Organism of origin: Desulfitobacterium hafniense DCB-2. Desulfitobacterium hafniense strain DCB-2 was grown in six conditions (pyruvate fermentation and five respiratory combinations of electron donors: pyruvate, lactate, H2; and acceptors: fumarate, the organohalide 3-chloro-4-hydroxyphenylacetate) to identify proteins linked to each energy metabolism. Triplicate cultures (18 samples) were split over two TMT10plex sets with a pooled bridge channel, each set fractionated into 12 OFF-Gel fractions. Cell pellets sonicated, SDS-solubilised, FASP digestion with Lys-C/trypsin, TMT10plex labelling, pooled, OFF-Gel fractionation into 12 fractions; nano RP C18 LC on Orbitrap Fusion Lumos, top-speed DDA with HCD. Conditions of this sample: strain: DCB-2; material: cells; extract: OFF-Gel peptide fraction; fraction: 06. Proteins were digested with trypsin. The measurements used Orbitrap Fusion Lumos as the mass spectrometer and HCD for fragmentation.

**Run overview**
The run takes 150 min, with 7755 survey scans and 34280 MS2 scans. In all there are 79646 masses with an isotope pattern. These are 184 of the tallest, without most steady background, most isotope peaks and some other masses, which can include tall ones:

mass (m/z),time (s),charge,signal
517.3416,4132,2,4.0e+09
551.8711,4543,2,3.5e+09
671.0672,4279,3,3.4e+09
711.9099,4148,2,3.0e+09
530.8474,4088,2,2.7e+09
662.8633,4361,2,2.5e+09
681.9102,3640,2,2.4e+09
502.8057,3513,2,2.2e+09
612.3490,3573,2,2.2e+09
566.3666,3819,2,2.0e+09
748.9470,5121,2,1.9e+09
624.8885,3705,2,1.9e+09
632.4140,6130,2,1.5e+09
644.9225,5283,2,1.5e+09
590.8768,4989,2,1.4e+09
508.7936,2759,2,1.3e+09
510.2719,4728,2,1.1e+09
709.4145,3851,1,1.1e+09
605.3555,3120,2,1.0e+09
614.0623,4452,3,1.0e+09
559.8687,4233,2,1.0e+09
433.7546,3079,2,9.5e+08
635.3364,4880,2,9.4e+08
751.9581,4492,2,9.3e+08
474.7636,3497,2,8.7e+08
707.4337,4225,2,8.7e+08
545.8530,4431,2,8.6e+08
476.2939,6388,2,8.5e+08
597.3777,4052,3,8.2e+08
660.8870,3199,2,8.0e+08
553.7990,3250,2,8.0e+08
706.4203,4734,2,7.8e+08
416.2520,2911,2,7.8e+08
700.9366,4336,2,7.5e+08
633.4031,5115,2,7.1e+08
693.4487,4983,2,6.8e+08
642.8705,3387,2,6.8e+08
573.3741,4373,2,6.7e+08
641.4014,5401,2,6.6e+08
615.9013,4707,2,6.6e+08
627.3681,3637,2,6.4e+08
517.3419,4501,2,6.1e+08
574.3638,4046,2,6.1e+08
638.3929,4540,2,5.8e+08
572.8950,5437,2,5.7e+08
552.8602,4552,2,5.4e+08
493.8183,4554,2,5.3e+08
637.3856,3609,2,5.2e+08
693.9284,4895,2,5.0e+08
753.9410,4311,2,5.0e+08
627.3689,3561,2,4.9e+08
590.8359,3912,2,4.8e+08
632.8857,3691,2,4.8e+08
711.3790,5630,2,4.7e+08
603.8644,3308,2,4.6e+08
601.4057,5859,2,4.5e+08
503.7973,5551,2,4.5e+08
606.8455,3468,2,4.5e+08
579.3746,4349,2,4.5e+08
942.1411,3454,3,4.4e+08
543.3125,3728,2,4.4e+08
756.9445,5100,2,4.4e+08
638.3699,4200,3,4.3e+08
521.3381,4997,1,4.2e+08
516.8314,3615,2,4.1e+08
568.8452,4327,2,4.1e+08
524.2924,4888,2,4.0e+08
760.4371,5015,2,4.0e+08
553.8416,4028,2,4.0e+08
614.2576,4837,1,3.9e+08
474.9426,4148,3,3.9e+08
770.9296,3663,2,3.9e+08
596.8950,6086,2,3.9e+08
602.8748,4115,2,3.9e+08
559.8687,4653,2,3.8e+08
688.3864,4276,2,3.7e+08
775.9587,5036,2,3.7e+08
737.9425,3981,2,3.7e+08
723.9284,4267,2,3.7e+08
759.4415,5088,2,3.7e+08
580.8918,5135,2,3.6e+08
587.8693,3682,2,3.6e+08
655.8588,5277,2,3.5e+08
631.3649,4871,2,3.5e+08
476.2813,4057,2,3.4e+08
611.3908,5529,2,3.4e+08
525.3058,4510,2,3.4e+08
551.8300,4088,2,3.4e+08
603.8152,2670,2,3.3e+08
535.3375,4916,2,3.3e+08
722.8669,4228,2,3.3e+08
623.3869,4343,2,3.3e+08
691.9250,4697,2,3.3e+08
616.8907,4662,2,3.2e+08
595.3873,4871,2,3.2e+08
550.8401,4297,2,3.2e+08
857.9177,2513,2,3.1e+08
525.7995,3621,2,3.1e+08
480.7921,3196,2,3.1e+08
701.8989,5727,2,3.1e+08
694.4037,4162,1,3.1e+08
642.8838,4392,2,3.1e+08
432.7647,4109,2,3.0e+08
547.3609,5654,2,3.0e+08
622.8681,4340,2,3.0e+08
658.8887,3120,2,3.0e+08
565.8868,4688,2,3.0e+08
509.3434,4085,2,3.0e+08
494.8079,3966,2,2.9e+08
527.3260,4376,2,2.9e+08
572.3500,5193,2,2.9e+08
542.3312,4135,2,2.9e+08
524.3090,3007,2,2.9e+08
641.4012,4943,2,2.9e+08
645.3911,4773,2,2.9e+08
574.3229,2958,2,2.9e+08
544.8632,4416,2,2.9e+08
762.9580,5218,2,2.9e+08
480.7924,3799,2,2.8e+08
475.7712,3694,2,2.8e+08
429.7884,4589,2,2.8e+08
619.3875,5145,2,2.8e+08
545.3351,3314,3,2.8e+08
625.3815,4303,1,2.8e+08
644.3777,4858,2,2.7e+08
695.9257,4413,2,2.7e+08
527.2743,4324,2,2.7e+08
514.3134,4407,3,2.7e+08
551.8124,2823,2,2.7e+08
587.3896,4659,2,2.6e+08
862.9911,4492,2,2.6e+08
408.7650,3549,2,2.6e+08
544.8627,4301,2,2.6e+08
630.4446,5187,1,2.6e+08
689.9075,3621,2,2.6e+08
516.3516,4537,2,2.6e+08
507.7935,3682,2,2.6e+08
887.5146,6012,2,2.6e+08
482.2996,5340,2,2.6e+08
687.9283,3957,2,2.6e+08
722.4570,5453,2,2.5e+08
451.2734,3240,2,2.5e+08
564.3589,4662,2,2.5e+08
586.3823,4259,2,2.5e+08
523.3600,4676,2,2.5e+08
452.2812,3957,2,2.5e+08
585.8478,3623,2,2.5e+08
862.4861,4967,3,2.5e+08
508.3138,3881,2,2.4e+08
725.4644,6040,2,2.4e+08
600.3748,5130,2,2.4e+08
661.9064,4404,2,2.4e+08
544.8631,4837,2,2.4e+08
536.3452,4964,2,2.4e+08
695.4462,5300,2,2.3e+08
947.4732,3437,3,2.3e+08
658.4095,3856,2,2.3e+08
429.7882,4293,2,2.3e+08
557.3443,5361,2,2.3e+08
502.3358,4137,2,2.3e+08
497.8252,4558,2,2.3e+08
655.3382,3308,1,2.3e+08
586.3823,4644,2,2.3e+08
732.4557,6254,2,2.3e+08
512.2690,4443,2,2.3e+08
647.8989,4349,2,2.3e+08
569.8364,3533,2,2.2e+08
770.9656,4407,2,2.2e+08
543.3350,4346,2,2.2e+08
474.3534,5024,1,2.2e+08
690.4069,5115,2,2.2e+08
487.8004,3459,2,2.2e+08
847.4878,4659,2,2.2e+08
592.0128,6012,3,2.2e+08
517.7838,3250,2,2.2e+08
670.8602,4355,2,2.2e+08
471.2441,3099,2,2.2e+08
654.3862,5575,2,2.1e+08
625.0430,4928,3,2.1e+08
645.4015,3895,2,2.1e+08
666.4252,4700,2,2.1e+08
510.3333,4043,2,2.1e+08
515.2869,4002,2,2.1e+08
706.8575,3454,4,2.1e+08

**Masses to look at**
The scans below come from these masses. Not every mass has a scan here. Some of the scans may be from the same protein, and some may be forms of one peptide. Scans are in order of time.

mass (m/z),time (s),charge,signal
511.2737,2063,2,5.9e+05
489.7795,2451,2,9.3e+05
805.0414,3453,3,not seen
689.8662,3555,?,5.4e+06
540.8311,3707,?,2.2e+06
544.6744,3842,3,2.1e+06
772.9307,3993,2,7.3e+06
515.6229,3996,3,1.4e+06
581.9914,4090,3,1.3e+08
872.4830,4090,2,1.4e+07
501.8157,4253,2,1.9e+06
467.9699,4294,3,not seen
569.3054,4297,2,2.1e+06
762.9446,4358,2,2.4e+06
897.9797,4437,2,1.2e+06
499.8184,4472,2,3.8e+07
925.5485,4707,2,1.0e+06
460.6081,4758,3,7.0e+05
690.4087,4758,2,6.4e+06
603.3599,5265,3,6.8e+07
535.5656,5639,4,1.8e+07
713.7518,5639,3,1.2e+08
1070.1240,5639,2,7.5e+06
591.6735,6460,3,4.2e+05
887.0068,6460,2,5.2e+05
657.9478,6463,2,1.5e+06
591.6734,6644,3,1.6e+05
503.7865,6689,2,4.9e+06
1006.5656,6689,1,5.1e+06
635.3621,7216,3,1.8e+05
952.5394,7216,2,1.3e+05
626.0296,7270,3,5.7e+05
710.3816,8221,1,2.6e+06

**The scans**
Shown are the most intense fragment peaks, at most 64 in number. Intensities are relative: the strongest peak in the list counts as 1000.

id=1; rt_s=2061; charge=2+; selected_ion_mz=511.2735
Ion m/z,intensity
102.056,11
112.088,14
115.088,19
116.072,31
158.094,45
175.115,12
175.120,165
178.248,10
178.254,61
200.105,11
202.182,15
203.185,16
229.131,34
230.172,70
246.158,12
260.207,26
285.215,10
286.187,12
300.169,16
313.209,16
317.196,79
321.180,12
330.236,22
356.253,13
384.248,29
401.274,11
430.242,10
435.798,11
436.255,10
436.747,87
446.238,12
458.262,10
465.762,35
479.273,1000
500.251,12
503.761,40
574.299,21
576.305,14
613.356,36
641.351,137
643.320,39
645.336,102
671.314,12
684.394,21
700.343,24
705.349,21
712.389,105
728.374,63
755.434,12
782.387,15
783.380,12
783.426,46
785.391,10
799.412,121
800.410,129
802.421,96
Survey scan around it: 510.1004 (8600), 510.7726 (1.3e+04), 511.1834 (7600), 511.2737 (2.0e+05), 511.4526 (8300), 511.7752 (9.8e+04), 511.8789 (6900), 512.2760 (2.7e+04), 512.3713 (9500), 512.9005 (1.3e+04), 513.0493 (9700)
Peptide: [TMT6plex]-M[Oxidation]AQEAAR
Estimated probability: 99%
Explained peaks: immonium E 102.056 | immonium R-NH3 112.088 | y_1-NH3 158.094 | y_1 175.120 | y_2-NH3 229.131 | intact tag 230.172 | y_2 246.158 | y_3-NH3 300.169 | y_3 317.196 | b_2-CH4SO 384.248 | y_4 446.238 | prec-CH4SO²⁺ 479.273 | y_5 574.299 | b_3 576.305 | b_4-CH4SO 641.351 | y_6 645.336 | b_4 705.349 | b_5-CH4SO 712.389 | b_6-CH4SO 783.426

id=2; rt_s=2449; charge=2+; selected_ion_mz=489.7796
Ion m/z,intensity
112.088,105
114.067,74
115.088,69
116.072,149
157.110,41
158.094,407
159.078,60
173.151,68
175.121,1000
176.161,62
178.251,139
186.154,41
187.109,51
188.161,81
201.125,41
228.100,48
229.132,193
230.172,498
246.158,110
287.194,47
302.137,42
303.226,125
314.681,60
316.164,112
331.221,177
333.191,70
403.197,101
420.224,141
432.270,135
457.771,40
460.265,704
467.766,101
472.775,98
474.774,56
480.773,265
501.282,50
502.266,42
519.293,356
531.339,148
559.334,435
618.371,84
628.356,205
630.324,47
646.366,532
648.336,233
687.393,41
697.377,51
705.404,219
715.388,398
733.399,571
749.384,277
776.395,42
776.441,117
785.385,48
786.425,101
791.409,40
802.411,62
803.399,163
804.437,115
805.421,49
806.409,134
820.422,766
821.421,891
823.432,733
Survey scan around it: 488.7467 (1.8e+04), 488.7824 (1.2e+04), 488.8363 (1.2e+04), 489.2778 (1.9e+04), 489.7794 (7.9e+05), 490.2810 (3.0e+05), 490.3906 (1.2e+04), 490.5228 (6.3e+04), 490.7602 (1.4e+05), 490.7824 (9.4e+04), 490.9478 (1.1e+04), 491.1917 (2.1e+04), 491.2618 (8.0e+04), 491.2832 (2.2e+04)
Peptide: [TMT6plex]-TEVSSAR
Estimated probability: 99%
Explained peaks: immonium R-NH3 112.088 | y_1-H2O 157.110 | y_1-NH3 158.094 | internal-SA 159.078 | y_1 175.121 | internal-VS 187.109 | y_2-NH3 229.132 | intact tag 230.172 | y_2 246.158 | a_1 303.226 | y_3-NH3 316.164 | b_1 331.221 | y_3 333.191 | y_4-NH3 403.197 | y_4 420.224 | a_2 432.270 | b_2 460.265 | prec-H2O²⁺ 480.773 | y_5-H2O 501.282 | y_5-NH3 502.266 | y_5 519.293 | a_3 531.339 | b_3 559.334 | a_4 618.371 | b_4-H2O 628.356 | y_6-H2O 630.324 | b_4 646.366 | y_6 648.336 | a_5 705.404 | b_5-H2O 715.388 | b_5 733.399 | a_6 776.441 | b_6-H2O 786.425 | b_6 804.437

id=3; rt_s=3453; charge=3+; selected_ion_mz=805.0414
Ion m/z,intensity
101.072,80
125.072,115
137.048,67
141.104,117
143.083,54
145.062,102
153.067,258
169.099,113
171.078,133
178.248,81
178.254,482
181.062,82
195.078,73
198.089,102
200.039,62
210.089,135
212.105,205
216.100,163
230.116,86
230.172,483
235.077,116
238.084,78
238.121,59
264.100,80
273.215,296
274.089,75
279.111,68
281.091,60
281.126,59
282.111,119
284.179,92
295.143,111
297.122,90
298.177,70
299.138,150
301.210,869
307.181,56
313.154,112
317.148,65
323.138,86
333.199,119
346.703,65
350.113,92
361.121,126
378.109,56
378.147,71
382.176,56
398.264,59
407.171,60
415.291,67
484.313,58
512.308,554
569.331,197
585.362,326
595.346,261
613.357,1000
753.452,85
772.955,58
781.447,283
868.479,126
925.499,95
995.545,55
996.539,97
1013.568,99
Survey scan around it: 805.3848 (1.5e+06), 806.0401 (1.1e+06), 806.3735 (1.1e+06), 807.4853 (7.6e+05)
Peptide: unassigned

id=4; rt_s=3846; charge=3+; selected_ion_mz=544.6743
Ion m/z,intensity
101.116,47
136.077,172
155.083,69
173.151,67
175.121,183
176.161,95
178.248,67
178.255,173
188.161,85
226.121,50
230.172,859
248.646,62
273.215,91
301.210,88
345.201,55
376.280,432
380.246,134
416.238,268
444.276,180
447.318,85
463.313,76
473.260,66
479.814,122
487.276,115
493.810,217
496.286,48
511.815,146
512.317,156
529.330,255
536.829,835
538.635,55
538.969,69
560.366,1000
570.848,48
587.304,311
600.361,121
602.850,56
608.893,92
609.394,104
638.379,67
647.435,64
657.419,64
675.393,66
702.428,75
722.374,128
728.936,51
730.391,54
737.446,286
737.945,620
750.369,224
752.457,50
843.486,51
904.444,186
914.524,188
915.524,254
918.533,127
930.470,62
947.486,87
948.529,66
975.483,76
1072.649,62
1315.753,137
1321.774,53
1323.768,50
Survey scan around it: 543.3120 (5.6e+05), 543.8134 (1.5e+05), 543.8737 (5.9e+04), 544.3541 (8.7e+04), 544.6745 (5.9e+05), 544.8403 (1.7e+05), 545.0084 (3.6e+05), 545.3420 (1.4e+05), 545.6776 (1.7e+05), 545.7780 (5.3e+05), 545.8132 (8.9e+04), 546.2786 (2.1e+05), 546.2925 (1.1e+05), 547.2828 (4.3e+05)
Peptide: [TMT6plex]-ADAIK[TMT6plex]DPSK[TMT6plex]
Estimated probability: 99%
Explained peaks: intact tag 230.172 | a_1 273.215 | b_1 301.210 | y_1 376.280 | b_2 416.238 | y_2 463.313 | b_3 487.276 | b_6²⁺ 536.829 | y_3 560.366 | b_4 600.361 | y_7²⁺ 608.893 | y_7²⁺ iso1 609.394 | internal-DAIK[TMT6plex] 657.419 | y_4 675.393 | b_6 1072.649

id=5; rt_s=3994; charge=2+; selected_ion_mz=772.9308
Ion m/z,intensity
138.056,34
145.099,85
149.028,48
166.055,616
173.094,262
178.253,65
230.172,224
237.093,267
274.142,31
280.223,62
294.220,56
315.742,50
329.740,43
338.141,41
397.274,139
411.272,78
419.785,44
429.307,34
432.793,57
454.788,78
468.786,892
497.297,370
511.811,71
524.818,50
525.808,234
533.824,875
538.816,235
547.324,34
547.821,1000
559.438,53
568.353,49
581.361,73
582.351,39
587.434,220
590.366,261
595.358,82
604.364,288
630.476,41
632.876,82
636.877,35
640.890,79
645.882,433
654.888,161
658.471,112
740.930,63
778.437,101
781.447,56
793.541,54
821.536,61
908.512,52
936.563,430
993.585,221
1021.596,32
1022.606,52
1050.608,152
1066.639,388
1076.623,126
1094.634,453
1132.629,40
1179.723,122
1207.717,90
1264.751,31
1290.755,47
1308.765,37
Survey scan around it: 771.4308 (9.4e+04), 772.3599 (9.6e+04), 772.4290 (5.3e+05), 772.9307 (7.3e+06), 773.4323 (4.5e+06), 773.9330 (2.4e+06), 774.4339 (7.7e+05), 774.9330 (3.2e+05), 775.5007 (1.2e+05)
Peptide: [TMT6plex]-K[TMT6plex]AYDGTITAM[Oxidation]
Estimated probability: 99%
Explained peaks: y_1 166.055 | y_2-CH4SO 173.094 | intact tag 230.172 | y_2 237.093 | y_3-CH4SO 274.142 | y_3 338.141 | b_5²⁺ 497.297 | b_6-H2O²⁺ 538.816 | b_6²⁺ 547.821 | a_1 559.438 | b_1 587.434 | b_7-H2O²⁺ 595.358 | b_7²⁺ 604.364 | a_2 630.476 | b_8-H2O²⁺ 645.882 | b_8²⁺ 654.888 | b_2 658.471 | prec-CH4SO²⁺ 740.930 | a_3 793.541 | b_3 821.536 | b_4 936.563 | b_5 993.585 | a_6 1066.639 | b_6-H2O 1076.623 | b_6 1094.634 | a_7 1179.723 | b_7 1207.717 | b_8-H2O 1290.755 | b_8 1308.765

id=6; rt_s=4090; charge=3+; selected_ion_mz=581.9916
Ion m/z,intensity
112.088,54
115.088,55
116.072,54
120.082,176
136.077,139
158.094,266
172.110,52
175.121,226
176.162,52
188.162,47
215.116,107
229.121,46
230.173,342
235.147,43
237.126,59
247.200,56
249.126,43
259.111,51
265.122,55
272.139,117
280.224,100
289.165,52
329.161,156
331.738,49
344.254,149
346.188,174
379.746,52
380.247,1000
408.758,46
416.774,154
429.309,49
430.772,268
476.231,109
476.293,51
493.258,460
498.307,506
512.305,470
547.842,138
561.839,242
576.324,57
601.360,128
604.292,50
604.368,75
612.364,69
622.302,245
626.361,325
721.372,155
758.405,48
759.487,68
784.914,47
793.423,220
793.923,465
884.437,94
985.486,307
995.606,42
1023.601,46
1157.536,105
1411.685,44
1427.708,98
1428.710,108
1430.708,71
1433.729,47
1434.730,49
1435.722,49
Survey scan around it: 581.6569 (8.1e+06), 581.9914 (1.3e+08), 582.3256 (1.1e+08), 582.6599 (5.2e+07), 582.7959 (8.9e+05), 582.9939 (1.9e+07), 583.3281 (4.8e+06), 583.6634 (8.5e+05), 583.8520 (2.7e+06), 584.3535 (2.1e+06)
Peptide: [TMT6plex]-K[TMT6plex]GDTYVEFGGGR
Estimated probability: 99%
Explained peaks: immonium R-NH3 112.088 | immonium F 120.082 | immonium Y 136.077 | y_1-NH3 158.094 | y_1 175.121 | y_2-NH3 215.116 | internal-VE 229.121 | intact tag 230.173 | internal-TY-CO 237.126 | internal-TY 265.122 | y_3-NH3 272.139 | y_3 289.165 | y_4-NH3 329.161 | y_4 346.188 | b_3²⁺ 380.247 | b_4²⁺ 430.772 | y_5-NH3 476.231 | y_5 493.258 | b_5²⁺ 512.305 | b_6²⁺ 561.839 | y_6-H2O 604.292 | y_6 622.302 | b_7²⁺ 626.361 | y_7 721.372 | b_3 759.487 | y_8 884.437 | y_9 985.486 | a_5 995.606 | b_5 1023.601 | y_11 1157.536

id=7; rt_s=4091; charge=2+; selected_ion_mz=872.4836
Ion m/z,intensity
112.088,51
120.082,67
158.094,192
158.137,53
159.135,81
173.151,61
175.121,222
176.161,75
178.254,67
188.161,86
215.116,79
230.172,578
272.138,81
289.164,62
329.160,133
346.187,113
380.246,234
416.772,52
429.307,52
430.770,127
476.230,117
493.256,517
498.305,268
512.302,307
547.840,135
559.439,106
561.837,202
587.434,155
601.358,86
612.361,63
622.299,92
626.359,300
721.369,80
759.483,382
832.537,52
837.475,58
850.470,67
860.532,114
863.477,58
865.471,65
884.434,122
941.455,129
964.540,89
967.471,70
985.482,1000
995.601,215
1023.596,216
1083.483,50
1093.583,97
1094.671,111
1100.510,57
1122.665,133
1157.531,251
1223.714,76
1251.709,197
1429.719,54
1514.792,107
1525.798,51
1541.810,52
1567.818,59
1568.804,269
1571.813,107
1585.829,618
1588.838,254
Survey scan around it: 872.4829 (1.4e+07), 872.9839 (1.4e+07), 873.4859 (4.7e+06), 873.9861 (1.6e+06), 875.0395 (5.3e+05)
The same neutral mass as scan 6, at another charge and at about the same time. The peaks in common include that scan's y_3, y_4, y_5, y_6, y_7, y_8, y_9 and y_11.
Peptide: [TMT6plex]-K[TMT6plex]GDTYVEFGGGR
Estimated probability: 99%
Explained peaks: immonium R-NH3 112.088 | immonium F 120.082 | y_1-NH3 158.094 | y_1 175.121 | y_2-NH3 215.116 | intact tag 230.172 | y_3-NH3 272.138 | y_3 289.164 | y_4-NH3 329.160 | y_4 346.187 | y_5-NH3 476.230 | y_5 493.256 | a_1 559.439 | b_6²⁺ 561.837 | b_1 587.434 | y_6 622.299 | b_7²⁺ 626.359 | y_7 721.369 | b_3 759.483 | a_4 832.537 | b_4 860.532 | prec-H2O²⁺ 863.477 | y_8 884.434 | y_9-H2O 967.471 | y_9 985.482 | a_5 995.601 | b_5 1023.596 | y_10-NH3 1083.483 | a_6 1094.671 | y_10 1100.510 | b_6 1122.665 | y_11 1157.531 | a_7 1223.714 | b_7 1251.709

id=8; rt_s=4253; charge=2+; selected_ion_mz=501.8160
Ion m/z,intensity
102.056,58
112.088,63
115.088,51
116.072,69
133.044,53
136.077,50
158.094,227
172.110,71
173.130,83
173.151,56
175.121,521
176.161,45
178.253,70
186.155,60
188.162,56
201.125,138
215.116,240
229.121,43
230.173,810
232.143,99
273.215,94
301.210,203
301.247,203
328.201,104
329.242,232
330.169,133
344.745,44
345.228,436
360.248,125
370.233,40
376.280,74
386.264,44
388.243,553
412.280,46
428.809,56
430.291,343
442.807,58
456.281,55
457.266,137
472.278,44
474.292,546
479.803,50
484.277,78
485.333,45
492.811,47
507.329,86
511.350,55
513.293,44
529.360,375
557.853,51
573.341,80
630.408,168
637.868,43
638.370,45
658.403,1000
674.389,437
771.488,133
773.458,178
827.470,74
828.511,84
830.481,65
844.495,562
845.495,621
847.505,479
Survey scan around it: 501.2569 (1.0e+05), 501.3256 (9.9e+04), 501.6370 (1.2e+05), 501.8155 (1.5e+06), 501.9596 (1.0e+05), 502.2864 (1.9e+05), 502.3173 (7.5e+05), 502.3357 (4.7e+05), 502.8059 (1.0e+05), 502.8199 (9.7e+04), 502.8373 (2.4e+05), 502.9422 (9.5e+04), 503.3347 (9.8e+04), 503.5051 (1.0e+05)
Peptide: [TMT6plex]-VTVEIGR
Estimated probability: 99%
Explained peaks: immonium E 102.056 | immonium R-NH3 112.088 | y_1-NH3 158.094 | internal-TV-CO 173.130 | y_1 175.121 | internal-TV 201.125 | y_2-NH3 215.116 | internal-VE 229.121 | intact tag 230.173 | y_2 232.143 | a_1 301.247 | y_3-NH3 328.201 | b_1 329.242 | internal-TVE 330.169 | y_3 345.228 | b_2-H2O 412.280 | b_2 430.291 | prec-H2O²⁺ 492.811 | b_3-H2O 511.350 | b_3 529.360 | y_5 573.341 | a_4 630.408 | b_4 658.403 | y_6 674.389 | b_5 771.488 | b_6 828.511

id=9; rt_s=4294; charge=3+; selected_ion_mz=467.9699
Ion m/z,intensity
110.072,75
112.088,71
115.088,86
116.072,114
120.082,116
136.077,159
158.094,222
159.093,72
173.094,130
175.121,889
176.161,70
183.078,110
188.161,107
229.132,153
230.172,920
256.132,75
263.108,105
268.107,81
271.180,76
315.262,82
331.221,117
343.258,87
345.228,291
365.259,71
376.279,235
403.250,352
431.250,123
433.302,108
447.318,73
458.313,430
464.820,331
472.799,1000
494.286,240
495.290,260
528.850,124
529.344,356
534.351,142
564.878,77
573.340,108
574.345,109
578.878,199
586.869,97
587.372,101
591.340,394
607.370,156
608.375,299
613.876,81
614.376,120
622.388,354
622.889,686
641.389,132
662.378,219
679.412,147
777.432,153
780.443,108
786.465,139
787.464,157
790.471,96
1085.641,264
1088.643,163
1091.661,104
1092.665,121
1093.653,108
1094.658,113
Peptide: [TMT6plex]-LK[TMT6plex]EDLVAR
Estimated probability: 99%
Explained peaks: immonium R-NH3 112.088 | y_1-NH3 158.094 | y_1 175.121 | y_2-NH3 229.132 | intact tag 230.172 | a_1 315.262 | b_1 343.258 | y_3 345.228 | y_4 458.313 | b_4²⁺ 472.799 | b_5²⁺ 529.344 | y_5 573.340 | b_6²⁺ 578.878

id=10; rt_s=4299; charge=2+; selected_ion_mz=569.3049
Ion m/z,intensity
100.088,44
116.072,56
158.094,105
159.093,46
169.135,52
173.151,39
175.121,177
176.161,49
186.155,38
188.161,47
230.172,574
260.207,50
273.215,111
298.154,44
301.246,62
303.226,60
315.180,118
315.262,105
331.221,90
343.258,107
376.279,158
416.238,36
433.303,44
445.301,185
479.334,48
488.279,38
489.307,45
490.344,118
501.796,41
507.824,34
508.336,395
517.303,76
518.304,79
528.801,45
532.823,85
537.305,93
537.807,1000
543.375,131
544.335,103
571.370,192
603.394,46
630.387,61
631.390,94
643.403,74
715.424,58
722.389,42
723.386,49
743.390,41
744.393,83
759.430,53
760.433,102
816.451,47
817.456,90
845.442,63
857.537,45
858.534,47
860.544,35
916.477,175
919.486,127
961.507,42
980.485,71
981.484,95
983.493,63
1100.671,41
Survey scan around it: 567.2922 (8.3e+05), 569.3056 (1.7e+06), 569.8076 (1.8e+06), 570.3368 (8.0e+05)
Peptide: [TMT6plex]-TWLEGM[Oxidation]R
Estimated probability: 85%
Also possible: anything else [15%]
Explained peaks: y_1-NH3 158.094 | immonium W 159.093 | y_1 175.121 | intact tag 230.172 | a_1 303.226 | y_3-CH4SO 315.180 | b_1 331.221 | a_2 489.307 | b_2 517.303 | prec-CH4SO²⁺ 537.305 | b_3 630.387 | y_6-CH4SO 743.390 | b_4 759.430 | b_5 816.451

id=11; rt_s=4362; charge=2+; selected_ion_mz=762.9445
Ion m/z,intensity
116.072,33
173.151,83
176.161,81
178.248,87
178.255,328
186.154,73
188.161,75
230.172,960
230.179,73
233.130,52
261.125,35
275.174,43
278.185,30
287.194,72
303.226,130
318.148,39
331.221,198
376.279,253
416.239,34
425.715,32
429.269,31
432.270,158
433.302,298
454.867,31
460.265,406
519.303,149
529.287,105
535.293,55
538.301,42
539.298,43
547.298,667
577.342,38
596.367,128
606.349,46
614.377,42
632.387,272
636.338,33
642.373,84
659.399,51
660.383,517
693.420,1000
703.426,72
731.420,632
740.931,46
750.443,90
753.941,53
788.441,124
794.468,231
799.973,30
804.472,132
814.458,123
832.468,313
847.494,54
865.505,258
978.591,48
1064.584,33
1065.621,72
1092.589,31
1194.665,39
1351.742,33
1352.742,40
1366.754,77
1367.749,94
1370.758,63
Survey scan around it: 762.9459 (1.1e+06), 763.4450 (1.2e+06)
Peptide: [TMT6plex]-TESIATPYGK[TMT6plex]
Estimated probability: 99%
Explained peaks: intact tag 230.172 | internal-PY-CO 233.130 | internal-PY 261.125 | a_1 303.226 | internal-PYG 318.148 | b_1 331.221 | y_1 376.279 | a_2 432.270 | y_2 433.302 | b_2 460.265 | a_3 519.303 | b_3-H2O 529.287 | b_3 547.298 | y_3 596.367 | a_4 632.387 | b_4-H2O 642.373 | b_4 660.383 | y_4 693.420 | a_5 703.426 | b_5 731.420 | prec-H2O²⁺ 753.941 | y_5 794.468 | a_6 804.472 | b_6-H2O 814.458 | b_6 832.468 | y_6-H2O 847.494 | y_6 865.505 | y_7 978.591 | y_8 1065.621 | b_8 1092.589 | y_9 1194.665

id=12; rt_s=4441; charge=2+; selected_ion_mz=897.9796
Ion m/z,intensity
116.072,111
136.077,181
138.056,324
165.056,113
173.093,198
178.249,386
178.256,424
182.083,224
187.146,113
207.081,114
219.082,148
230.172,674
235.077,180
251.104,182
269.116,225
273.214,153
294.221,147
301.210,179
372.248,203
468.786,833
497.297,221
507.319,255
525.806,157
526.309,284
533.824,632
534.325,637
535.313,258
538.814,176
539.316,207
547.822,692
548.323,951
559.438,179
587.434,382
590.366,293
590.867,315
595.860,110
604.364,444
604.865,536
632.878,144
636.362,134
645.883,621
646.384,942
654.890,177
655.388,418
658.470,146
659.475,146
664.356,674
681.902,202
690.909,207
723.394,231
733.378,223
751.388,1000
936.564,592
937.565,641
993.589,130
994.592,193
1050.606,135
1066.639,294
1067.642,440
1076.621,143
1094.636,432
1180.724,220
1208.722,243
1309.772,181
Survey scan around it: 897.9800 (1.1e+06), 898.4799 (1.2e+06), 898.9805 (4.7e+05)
Compared with scan 5, the neutral mass is about 250.10 Da heavier. Shared peaks include that scan's b_1, b_2, b_4, b_5, b_6, b_6²⁺, b_7²⁺ and b_8²⁺.
Peptide: [TMT6plex]-K[TMT6plex]AYDGTITAM[Oxidation]SY
Estimated probability: 99%
Explained peaks: immonium Y 136.077 | y_1 182.083 | intact tag 230.172 | y_2-H2O 251.104 | y_2 269.116 | b_6-H2O²⁺ 538.814 | b_6-H2O²⁺ iso1 539.316 | b_6²⁺ 547.822 | a_1 559.438 | b_1 587.434 | b_7²⁺ 604.364 | b_7²⁺ iso1 604.865 | b_8-H2O²⁺ 645.883 | b_8-H2O²⁺ iso1 646.384 | b_8²⁺ 654.890 | b_2 658.470 | b_4 936.564 | b_4 iso1 937.565 | b_5 993.589 | a_6 1066.639 | b_6-H2O 1076.621 | b_6 1094.636

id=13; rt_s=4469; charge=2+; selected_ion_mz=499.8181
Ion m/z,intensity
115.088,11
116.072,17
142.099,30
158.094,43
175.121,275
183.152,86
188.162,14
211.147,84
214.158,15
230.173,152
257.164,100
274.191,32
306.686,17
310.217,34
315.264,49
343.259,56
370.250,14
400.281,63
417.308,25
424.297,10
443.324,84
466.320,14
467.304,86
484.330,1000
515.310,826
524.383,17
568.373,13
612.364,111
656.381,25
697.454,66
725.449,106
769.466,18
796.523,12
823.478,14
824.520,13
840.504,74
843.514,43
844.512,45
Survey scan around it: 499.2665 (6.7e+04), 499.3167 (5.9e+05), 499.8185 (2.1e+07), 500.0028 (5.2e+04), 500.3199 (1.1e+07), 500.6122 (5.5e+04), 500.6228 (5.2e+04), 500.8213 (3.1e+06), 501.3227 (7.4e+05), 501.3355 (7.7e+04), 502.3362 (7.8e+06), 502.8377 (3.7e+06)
Peptide: [TMT6plex]-LGDPIVR
Estimated probability: 99%
Explained peaks: y_1-NH3 158.094 | y_1 175.121 | internal-PI-CO 183.152 | internal-PI 211.147 | intact tag 230.173 | y_2-NH3 257.164 | y_2 274.191 | internal-PIV 310.217 | a_1 315.264 | b_1 343.259 | y_3-NH3 370.250 | b_2 400.281 | y_4-H2O 466.320 | y_4-NH3 467.304 | y_4 484.330 | b_3 515.310 | b_4 612.364 | y_6 656.381 | a_5 697.454 | b_5 725.449 | a_6 796.523 | b_6 824.520

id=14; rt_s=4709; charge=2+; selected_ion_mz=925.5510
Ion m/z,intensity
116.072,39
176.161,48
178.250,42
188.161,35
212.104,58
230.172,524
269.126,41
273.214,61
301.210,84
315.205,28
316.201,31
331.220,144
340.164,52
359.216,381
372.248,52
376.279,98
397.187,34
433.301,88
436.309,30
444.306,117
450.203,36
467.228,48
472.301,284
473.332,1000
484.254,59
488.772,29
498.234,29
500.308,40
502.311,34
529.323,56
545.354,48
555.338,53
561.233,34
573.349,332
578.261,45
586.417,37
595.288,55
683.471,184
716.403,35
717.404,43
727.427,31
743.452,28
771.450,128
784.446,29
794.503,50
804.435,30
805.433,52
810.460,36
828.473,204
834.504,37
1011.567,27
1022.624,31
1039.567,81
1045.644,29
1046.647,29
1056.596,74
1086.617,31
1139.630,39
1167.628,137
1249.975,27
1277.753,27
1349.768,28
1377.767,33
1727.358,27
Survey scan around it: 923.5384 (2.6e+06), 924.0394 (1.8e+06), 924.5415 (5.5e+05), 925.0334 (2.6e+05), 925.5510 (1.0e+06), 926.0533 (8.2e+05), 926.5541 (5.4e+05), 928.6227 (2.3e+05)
Peptide: [TMT6plex]-EITPTGPNQPIPK[TMT6plex]
Estimated probability: 99%
Explained peaks: internal-PN 212.104 | intact tag 230.172 | internal-GPN 269.126 | a_1 331.220 | internal-PNQ 340.164 | b_1 359.216 | y_1 376.279 | internal-GPNQ 397.187 | a_2 444.306 | internal-PTGPN 467.228 | b_2 472.301 | y_2 473.332 | a_3 545.354 | b_3-H2O 555.338 | b_3 573.349 | y_3 586.417 | internal-PTGPNQ 595.288 | y_4 683.471 | a_5 743.452 | b_5 771.450 | y_5-NH3 794.503 | b_6-H2O 810.460 | b_6 828.473 | y_7 1022.624 | b_8 1039.567 | a_9 1139.630 | b_9 1167.628 | y_10 1277.753 | a_11 1349.768 | b_11 1377.767

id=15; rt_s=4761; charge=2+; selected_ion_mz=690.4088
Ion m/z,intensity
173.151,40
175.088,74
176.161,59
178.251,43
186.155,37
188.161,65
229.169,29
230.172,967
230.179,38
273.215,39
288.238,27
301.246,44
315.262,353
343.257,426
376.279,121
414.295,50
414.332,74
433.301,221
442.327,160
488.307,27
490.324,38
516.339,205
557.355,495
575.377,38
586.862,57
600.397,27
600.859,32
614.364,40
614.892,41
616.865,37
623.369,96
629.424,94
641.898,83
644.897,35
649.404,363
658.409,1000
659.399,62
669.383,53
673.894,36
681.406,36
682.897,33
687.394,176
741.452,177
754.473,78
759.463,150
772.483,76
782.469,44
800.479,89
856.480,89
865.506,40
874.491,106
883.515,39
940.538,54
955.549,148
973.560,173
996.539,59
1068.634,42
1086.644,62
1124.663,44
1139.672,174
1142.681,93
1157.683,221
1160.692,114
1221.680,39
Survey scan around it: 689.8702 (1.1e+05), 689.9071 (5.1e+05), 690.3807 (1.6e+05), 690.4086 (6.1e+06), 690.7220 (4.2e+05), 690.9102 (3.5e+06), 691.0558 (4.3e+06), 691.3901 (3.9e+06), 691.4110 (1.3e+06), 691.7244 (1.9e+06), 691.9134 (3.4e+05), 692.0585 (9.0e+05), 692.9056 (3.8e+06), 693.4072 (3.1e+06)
Peptide: [TMT6plex]-IVDNLM[Dioxidation]GK[TMT6plex]
Estimated probability: 90%
Explained peaks: intact tag 230.172 | a_1 315.262 | b_1 343.257 | y_1 376.279 | a_2 414.332 | y_2 433.301 | b_2 442.327 | b_3 557.355 | prec-H2O²⁺ 681.406

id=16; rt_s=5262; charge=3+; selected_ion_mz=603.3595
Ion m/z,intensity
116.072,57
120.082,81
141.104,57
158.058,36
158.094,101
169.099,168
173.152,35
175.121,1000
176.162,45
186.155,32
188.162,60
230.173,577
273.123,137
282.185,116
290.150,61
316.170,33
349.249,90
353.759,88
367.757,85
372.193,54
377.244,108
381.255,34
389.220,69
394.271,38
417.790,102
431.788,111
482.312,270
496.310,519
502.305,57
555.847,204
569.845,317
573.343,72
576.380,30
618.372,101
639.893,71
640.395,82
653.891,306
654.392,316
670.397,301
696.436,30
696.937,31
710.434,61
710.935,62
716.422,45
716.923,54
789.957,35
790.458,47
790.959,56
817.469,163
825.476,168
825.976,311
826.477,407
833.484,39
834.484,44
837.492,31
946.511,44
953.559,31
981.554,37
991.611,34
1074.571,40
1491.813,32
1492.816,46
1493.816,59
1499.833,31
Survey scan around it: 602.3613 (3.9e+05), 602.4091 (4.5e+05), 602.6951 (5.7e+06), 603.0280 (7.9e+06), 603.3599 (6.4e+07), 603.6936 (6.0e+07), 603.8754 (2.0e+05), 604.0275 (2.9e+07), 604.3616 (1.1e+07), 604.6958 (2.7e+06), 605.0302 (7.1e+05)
Peptide: [TMT6plex]-FK[TMT6plex]QEFPAIVDR
Estimated probability: 99%
Explained peaks: immonium F 120.082 | internal-PA-CO 141.104 | y_1-NH3 158.094 | internal-PA 169.099 | y_1 175.121 | intact tag 230.173 | y_2-NH3 273.123 | internal-PAI 282.185 | y_2 290.150 | internal-FPA 316.170 | a_1 349.249 | b_2²⁺ 367.757 | y_3-NH3 372.193 | b_1 377.244 | internal-PAIV 381.255 | y_3 389.220 | b_3²⁺ 431.788 | b_4²⁺ 496.310 | y_4 502.305 | b_5²⁺ 569.845 | y_5 573.343 | b_6²⁺ 618.372 | b_7²⁺ 653.891 | b_7²⁺ iso1 654.392 | y_6 670.397 | b_8²⁺ 710.434 | b_8²⁺ iso1 710.935 | y_10²⁺ 716.422 | y_10²⁺ iso1 716.923 | y_7 817.469 | y_8 946.511 | b_4 991.611 | y_9 1074.571

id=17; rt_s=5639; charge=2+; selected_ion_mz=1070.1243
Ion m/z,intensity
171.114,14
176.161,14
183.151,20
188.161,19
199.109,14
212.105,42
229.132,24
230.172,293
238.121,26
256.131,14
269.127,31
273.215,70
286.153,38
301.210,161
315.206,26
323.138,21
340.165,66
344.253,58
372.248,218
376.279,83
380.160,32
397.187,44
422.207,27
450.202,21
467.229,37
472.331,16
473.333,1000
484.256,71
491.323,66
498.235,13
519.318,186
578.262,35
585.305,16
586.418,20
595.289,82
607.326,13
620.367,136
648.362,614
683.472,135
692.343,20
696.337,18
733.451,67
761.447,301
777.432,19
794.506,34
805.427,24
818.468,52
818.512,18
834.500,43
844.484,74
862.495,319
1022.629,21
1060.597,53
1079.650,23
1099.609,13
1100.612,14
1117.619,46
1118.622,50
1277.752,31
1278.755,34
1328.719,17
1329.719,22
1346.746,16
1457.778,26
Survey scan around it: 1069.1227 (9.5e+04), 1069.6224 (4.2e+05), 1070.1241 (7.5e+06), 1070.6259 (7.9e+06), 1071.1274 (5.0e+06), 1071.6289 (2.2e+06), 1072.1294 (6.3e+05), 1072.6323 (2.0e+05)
Compared with scan 14, this peptide measures about 289.15 Da heavier. The peaks in common include that scan's y_1, y_2, y_3, y_4, y_7 and y_10. Moved by the same mass: that scan's b_1 to 648.362 (b_4 here), b_2 to 761.447 (b_5 here), b_3 to 862.495 (b_6 here), b_5 to 1060.597 (b_8 here), b_6 to 1117.619 (b_9 here).
Peptide: [TMT6plex]-AAFEITPTGPNQPIPK[TMT6plex]
Estimated probability: 99%
Explained peaks: internal-TP-CO 171.114 | internal-TP 199.109 | internal-PN 212.105 | intact tag 230.172 | internal-PTG-H2O 238.121 | internal-PTG 256.131 | internal-GPN 269.127 | a_1 273.215 | b_1 301.210 | internal-PNQ 340.165 | a_2 344.253 | b_2 372.248 | y_1 376.279 | internal-GPNQ 397.187 | internal-PTGPN 467.229 | y_2 473.333 | a_3 491.323 | b_3 519.318 | y_3 586.418 | internal-PTGPNQ 595.289 | a_4 620.367 | b_4 648.362 | y_4 683.472 | a_5 733.451 | b_5 761.447 | y_5-NH3 794.506 | a_6 834.500 | b_6-H2O 844.484 | b_6 862.495 | y_7 1022.629 | b_8 1060.597 | y_8 1079.650 | b_9-H2O 1099.609 | b_9-H2O iso1 1100.612 | b_9 1117.619 | b_9 iso1 1118.622 | y_10 1277.752 | y_10 iso1 1278.755 | b_11 1328.719 | b_11 iso1 1329.719

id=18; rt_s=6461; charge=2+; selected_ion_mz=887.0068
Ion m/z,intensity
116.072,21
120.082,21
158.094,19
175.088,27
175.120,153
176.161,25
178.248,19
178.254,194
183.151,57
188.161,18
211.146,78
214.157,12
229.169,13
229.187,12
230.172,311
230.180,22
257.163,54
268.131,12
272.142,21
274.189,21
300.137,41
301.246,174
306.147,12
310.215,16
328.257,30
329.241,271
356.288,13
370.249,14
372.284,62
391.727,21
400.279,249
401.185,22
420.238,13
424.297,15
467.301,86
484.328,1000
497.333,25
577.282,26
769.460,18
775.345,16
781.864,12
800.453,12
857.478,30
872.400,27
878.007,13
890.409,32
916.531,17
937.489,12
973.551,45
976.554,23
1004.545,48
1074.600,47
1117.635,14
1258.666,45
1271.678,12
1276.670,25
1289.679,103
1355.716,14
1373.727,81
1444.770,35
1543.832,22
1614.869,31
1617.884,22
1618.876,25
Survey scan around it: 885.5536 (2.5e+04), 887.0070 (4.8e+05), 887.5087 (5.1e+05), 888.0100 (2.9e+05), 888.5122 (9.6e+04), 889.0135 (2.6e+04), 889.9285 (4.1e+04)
Against scan 13, the neutral mass is about 774.38 Da heavier. Recurring here: that scan's y_1, y_2 and y_4. Shifted by that mass: scan 13's b_1 to 1117.635 (b_8 here), b_3 to 1289.679 (b_10 here).
Peptide: [TMT6plex]-VAPW[Oxidation]TGFLGDPIVR
Estimated probability: 90%
Explained peaks: immonium F 120.082 | y_1-NH3 158.094 | y_1 175.120 | internal-PI-CO 183.151 | internal-PI 211.146 | intact tag 230.172 | y_2-NH3 257.163 | internal-PW[Oxidation]-CO 272.142 | y_2 274.189 | internal-PW[Oxidation] 300.137 | a_1 301.246 | internal-TGF 306.147 | internal-PIV 310.215 | b_1 329.241 | y_3-NH3 370.249 | a_2 372.284 | b_2 400.279 | internal-PW[Oxidation]T 401.185 | y_4-NH3 467.301 | y_4 484.328 | b_3 497.333 | y_7 769.460 | b_5 800.453 | b_6 857.478 | prec-H2O²⁺ 878.007 | y_8 916.531 | y_9 973.551 | a_7 976.554 | b_7 1004.545 | y_10 1074.600 | b_8 1117.635 | y_11-H2O 1258.666 | b_10-H2O 1271.678 | y_11 1276.670 | b_10 1289.679 | y_12-H2O 1355.716 | y_12 1373.727 | y_13 1444.770

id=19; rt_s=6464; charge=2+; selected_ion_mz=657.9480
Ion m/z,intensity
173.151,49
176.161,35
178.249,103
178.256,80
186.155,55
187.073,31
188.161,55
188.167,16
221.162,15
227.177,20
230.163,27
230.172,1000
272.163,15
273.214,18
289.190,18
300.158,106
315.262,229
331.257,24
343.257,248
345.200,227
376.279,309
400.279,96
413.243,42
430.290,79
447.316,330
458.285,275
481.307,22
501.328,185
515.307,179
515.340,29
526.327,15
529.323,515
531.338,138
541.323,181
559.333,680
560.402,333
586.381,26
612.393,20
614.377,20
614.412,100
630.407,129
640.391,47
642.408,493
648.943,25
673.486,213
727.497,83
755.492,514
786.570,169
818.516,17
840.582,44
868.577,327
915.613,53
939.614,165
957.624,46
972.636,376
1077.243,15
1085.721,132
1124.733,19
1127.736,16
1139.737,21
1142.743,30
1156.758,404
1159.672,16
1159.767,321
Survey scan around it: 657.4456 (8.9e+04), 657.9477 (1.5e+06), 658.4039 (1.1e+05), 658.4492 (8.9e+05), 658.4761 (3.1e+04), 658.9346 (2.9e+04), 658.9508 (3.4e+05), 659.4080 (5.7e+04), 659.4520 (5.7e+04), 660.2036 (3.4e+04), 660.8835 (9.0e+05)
Peptide: [TMT6plex]-IGELLLAK[TMT6plex]
Estimated probability: 99%
Explained peaks: internal-GE 187.073 | internal-LL 227.177 | intact tag 230.172 | internal-GEL 300.158 | a_1 315.262 | b_1 343.257 | y_1 376.279 | b_2 400.279 | internal-GELL 413.243 | y_2-NH3 430.290 | y_2 447.316 | a_3 501.328 | b_3 529.323 | y_3 560.402 | a_4 614.412 | b_4 642.408 | prec-H2O²⁺ 648.943 | y_4 673.486 | a_5 727.497 | b_5 755.492 | y_5 786.570 | a_6 840.582 | b_6 868.577 | y_6 915.613 | b_7 939.614 | y_7 972.636

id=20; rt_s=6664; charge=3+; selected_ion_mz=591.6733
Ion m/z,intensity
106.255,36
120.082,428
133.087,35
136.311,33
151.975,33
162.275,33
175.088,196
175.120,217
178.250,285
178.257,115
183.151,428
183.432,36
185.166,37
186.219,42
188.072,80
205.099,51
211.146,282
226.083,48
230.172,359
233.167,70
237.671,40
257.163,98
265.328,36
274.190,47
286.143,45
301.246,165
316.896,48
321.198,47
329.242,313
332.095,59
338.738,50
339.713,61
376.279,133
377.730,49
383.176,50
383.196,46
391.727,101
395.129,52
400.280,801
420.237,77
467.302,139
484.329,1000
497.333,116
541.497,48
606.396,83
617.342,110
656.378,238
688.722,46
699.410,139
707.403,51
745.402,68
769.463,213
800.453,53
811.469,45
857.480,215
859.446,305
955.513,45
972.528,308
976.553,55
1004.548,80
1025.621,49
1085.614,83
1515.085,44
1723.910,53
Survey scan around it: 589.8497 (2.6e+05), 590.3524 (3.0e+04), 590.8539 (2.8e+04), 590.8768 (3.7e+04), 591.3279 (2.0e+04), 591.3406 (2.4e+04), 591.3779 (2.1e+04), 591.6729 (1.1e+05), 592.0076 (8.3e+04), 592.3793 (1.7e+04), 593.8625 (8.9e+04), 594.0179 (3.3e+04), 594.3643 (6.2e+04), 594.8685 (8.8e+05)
Same neutral mass as scan 18, at another charge, but 3 min later. Shared peaks include that scan's b_3, b_5, b_6, b_7, y_1, y_2, y_4 and y_7.
Peptide: [TMT6plex]-VAPW[Oxidation]TGFLGDPIVR
Estimated probability: 75%
Also possible: anything else [25%]
Explained peaks: immonium F 120.082 | y_1 175.120 | internal-PI-CO 183.151 | internal-GF 205.099 | internal-PI 211.146 | intact tag 230.172 | y_2-NH3 257.163 | y_2 274.190 | internal-LGD 286.143 | a_1 301.246 | b_1 329.242 | internal-LGDP 383.196 | b_2 400.280 | y_4-NH3 467.302 | y_4 484.329 | b_3 497.333 | y_6 656.378 | b_4 699.410 | y_7 769.463 | b_5 800.453 | b_6 857.480 | a_7 976.553 | b_7 1004.548

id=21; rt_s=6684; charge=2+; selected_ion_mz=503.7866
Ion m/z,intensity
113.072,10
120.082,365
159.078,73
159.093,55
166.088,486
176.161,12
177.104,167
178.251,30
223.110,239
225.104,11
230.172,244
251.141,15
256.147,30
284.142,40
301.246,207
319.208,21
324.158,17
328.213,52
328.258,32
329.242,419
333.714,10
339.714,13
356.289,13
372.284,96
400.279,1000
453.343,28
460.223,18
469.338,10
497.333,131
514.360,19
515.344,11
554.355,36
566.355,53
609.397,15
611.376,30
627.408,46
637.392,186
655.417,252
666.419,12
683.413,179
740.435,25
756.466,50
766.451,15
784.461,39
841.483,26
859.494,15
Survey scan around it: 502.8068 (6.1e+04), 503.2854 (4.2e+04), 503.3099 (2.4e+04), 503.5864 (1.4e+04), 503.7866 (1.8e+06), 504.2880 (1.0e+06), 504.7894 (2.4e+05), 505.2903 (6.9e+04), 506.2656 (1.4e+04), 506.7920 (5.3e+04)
Against scan 18, the neutral mass is about 766.44 Da lighter. Recurring here: scan 18's b_1, b_2 and b_3.
Peptide: [TMT6plex]-VAPWTGF
Estimated probability: 98%
Explained peaks: immonium F 120.082 | internal-TG 159.078 | immonium W 159.093 | y_1 166.088 | y_2 223.110 | intact tag 230.172 | internal-PW-CO 256.147 | internal-PW 284.142 | a_1 301.246 | y_3 324.158 | b_1 329.242 | a_2 372.284 | b_2 400.279 | a_3 469.338 | b_3 497.333 | a_4 655.417 | b_4 683.413 | a_5 756.466 | b_5-H2O 766.451 | b_5 784.461 | b_6 841.483

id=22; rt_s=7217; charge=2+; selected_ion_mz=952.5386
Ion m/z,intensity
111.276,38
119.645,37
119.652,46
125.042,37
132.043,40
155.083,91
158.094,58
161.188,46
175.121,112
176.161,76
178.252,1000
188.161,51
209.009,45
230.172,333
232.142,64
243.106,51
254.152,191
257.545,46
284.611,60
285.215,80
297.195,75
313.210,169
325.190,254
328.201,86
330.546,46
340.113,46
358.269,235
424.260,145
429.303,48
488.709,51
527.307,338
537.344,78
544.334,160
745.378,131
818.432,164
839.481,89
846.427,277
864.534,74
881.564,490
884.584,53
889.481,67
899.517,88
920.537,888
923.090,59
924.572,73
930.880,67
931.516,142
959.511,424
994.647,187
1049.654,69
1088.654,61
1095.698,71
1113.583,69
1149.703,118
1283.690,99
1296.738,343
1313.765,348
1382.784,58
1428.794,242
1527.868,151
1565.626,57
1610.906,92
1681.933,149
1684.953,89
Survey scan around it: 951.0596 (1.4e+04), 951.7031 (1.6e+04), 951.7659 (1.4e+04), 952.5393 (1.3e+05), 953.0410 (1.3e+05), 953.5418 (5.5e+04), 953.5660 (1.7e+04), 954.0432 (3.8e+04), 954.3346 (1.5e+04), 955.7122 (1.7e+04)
Peptide: [TMT6plex]-M[Oxidation]VDW[Dioxidation]TIPGVAVILGR
Estimated probability: 90%
Explained peaks: y_1-NH3 158.094 | y_1 175.121 | intact tag 230.172 | y_2 232.142 | internal-PGV 254.152 | internal-PGVA 325.190 | y_3-NH3 328.201 | internal-PGVAV 424.260 | b_3-CH4SO 527.307 | internal-PGVAVI 537.344 | b_4-CH4SO 745.378 | b_5-CH4SO 846.427 | y_9-NH3 864.534 | y_9 881.564 | prec-CH4SO²⁺ 920.537 | b_6-CH4SO 959.511 | y_10 994.647 | y_11 1095.698 | b_8-CH4SO 1113.583 | b_10-CH4SO 1283.690 | y_12-NH3 1296.738 | y_12 1313.765 | y_13 1428.794 | y_14 1527.868

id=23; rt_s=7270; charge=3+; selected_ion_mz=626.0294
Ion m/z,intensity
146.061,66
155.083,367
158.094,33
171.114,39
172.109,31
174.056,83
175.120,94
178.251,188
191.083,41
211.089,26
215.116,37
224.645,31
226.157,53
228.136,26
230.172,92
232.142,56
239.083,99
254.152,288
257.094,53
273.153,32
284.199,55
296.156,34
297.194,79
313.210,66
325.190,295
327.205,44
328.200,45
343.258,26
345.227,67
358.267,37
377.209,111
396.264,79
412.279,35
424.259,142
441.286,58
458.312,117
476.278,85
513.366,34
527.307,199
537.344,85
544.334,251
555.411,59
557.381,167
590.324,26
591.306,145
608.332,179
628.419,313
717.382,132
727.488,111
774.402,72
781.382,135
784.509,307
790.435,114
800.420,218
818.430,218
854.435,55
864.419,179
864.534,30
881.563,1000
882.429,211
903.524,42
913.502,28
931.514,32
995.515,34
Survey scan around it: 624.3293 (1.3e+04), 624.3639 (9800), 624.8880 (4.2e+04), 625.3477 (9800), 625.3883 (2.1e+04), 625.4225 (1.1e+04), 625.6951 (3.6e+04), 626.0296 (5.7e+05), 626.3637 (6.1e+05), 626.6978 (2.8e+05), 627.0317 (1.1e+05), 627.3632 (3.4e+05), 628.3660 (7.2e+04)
Relative to scan 22, this peptide measures about 28.00 Da lighter. Shared peaks include scan 22's y_1, y_2 and y_9.
Peptide: [TMT6plex]-M[Oxidation]VDW[Trp->Kynurenin]TIPGVAVILGR
Estimated probability: 90%
Explained peaks: internal-PG 155.083 | y_1-NH3 158.094 | internal-VA 171.114 | y_1 175.120 | y_2-NH3 215.116 | internal-GVA 228.136 | intact tag 230.172 | y_2 232.142 | internal-PGV 254.152 | internal-AVI 284.199 | internal-PGVA 325.190 | internal-GVAV 327.205 | y_3-NH3 328.200 | y_3 345.227 | b_1 377.209 | b_2-CH4SO 412.279 | internal-PGVAV 424.259 | y_9²⁺ 441.286 | y_4 458.312 | b_2 476.278 | b_3-CH4SO 527.307 | internal-PGVAVI 537.344 | y_5 557.381 | b_3 591.306 | y_6 628.419 | b_4-CH4SO 717.382 | y_7 727.488 | b_4 781.382 | y_8 784.509 | b_5-CH4SO 818.430 | a_5 854.435 | b_5-H2O 864.419 | y_9-NH3 864.534 | y_9 881.563 | b_5 882.429 | b_6-CH4SO 931.514 | b_6 995.515

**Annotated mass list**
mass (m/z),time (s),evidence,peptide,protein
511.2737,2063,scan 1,[TMT6plex]-M[Oxidation]AQEAAR,Methyl-accepting chemotaxis sensory transducer (B8FVN3)
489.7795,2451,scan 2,[TMT6plex]-TEVSSAR,Methyl-accepting chemotaxis sensory transducer (B8FVN3)
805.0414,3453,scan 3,unassigned,-
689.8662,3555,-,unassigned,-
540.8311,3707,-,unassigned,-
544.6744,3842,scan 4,[TMT6plex]-ADAIK[TMT6plex]DPSK[TMT6plex],CO-methylating acetyl-CoA synthase (B8FXA2)
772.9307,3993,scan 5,[TMT6plex]-K[TMT6plex]AYDGTITAM[Oxidation],CO-methylating acetyl-CoA synthase (B8FXA2)
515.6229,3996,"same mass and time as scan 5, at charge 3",[TMT6plex]-K[TMT6plex]AYDGTITAM[Oxidation],CO-methylating acetyl-CoA synthase (B8FXA2)
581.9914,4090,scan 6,[TMT6plex]-K[TMT6plex]GDTYVEFGGGR,CO-methylating acetyl-CoA synthase (B8FXA2)
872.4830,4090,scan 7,[TMT6plex]-K[TMT6plex]GDTYVEFGGGR,CO-methylating acetyl-CoA synthase (B8FXA2)
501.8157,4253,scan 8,[TMT6plex]-VTVEIGR,Probable 6-oxopurine nucleoside phosphorylase (B8FRM2)
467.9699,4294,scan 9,[TMT6plex]-LK[TMT6plex]EDLVAR,CO-methylating acetyl-CoA synthase (B8FXA2)
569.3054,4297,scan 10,[TMT6plex]-TWLEGM[Oxidation]R,Methyl-accepting chemotaxis sensory transducer (B8FVN3)
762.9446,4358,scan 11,[TMT6plex]-TESIATPYGK[TMT6plex],Probable 6-oxopurine nucleoside phosphorylase (B8FRM2)
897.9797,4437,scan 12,[TMT6plex]-K[TMT6plex]AYDGTITAM[Oxidation]SY,CO-methylating acetyl-CoA synthase (B8FXA2)
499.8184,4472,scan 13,[TMT6plex]-LGDPIVR,CO-methylating acetyl-CoA synthase (B8FXA2)
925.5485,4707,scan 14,[TMT6plex]-EITPTGPNQPIPK[TMT6plex],CO-methylating acetyl-CoA synthase (B8FXA2)
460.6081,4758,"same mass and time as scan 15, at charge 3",[TMT6plex]-IVDNLM[Dioxidation]GK[TMT6plex],CO-methylating acetyl-CoA synthase (B8FXA2)
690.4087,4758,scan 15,[TMT6plex]-IVDNLM[Dioxidation]GK[TMT6plex],CO-methylating acetyl-CoA synthase (B8FXA2)
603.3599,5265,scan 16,[TMT6plex]-FK[TMT6plex]QEFPAIVDR,CO-methylating acetyl-CoA synthase (B8FXA2)
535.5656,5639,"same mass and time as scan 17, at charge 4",[TMT6plex]-AAFEITPTGPNQPIPK[TMT6plex],CO-methylating acetyl-CoA synthase (B8FXA2)
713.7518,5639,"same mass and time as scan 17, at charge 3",[TMT6plex]-AAFEITPTGPNQPIPK[TMT6plex],CO-methylating acetyl-CoA synthase (B8FXA2)
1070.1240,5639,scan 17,[TMT6plex]-AAFEITPTGPNQPIPK[TMT6plex],CO-methylating acetyl-CoA synthase (B8FXA2)
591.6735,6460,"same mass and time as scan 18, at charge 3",[TMT6plex]-VAPW[Oxidation]TGFLGDPIVR,CO-methylating acetyl-CoA synthase (B8FXA2)
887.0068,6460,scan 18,[TMT6plex]-VAPW[Oxidation]TGFLGDPIVR,CO-methylating acetyl-CoA synthase (B8FXA2)
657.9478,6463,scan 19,[TMT6plex]-IGELLLAK[TMT6plex],CO-methylating acetyl-CoA synthase (B8FXA2)
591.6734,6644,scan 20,[TMT6plex]-VAPW[Oxidation]TGFLGDPIVR (uncertain),"CO-methylating acetyl-CoA synthase (B8FXA2), if the peptide is right"
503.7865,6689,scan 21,[TMT6plex]-VAPWTGF,CO-methylating acetyl-CoA synthase (B8FXA2)
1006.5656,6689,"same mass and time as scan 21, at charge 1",[TMT6plex]-VAPWTGF,CO-methylating acetyl-CoA synthase (B8FXA2)
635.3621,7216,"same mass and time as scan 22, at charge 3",[TMT6plex]-M[Oxidation]VDW[Dioxidation]TIPGVAVILGR,CO-methylating acetyl-CoA synthase (B8FXA2)
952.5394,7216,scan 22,[TMT6plex]-M[Oxidation]VDW[Dioxidation]TIPGVAVILGR,CO-methylating acetyl-CoA synthase (B8FXA2)
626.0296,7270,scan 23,[TMT6plex]-M[Oxidation]VDW[Trp->Kynurenin]TIPGVAVILGR,CO-methylating acetyl-CoA synthase (B8FXA2)
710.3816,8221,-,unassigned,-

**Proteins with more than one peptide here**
- Scans 1, 2 and 10: 3 peptides of Methyl-accepting chemotaxis sensory transducer (Dhaf_4430, B8FVN3). These scans cover residues 56-62, 72-78 and 594-600 of its 641 residues.
- Scans 4, 5, 6, 7, 9, 12, 13, 14, 15, 16, 17, 18, 19, 21, 22 and 23: 14 peptides of CO-methylating acetyl-CoA synthase (Dhaf_2797, B8FXA2). These scans cover residues 8-16, 24-35, 126-139, 145-159, 169-176, 332-343, 441-459, 535-550 and 675-682 of its 726 residues. Scan 20 may belong here too.
- Scans 8 and 11: 2 peptides of Probable 6-oxopurine nucleoside phosphorylase (Dhaf_3766, B8FRM2). These scans cover residues 17-33 of its 258 residues.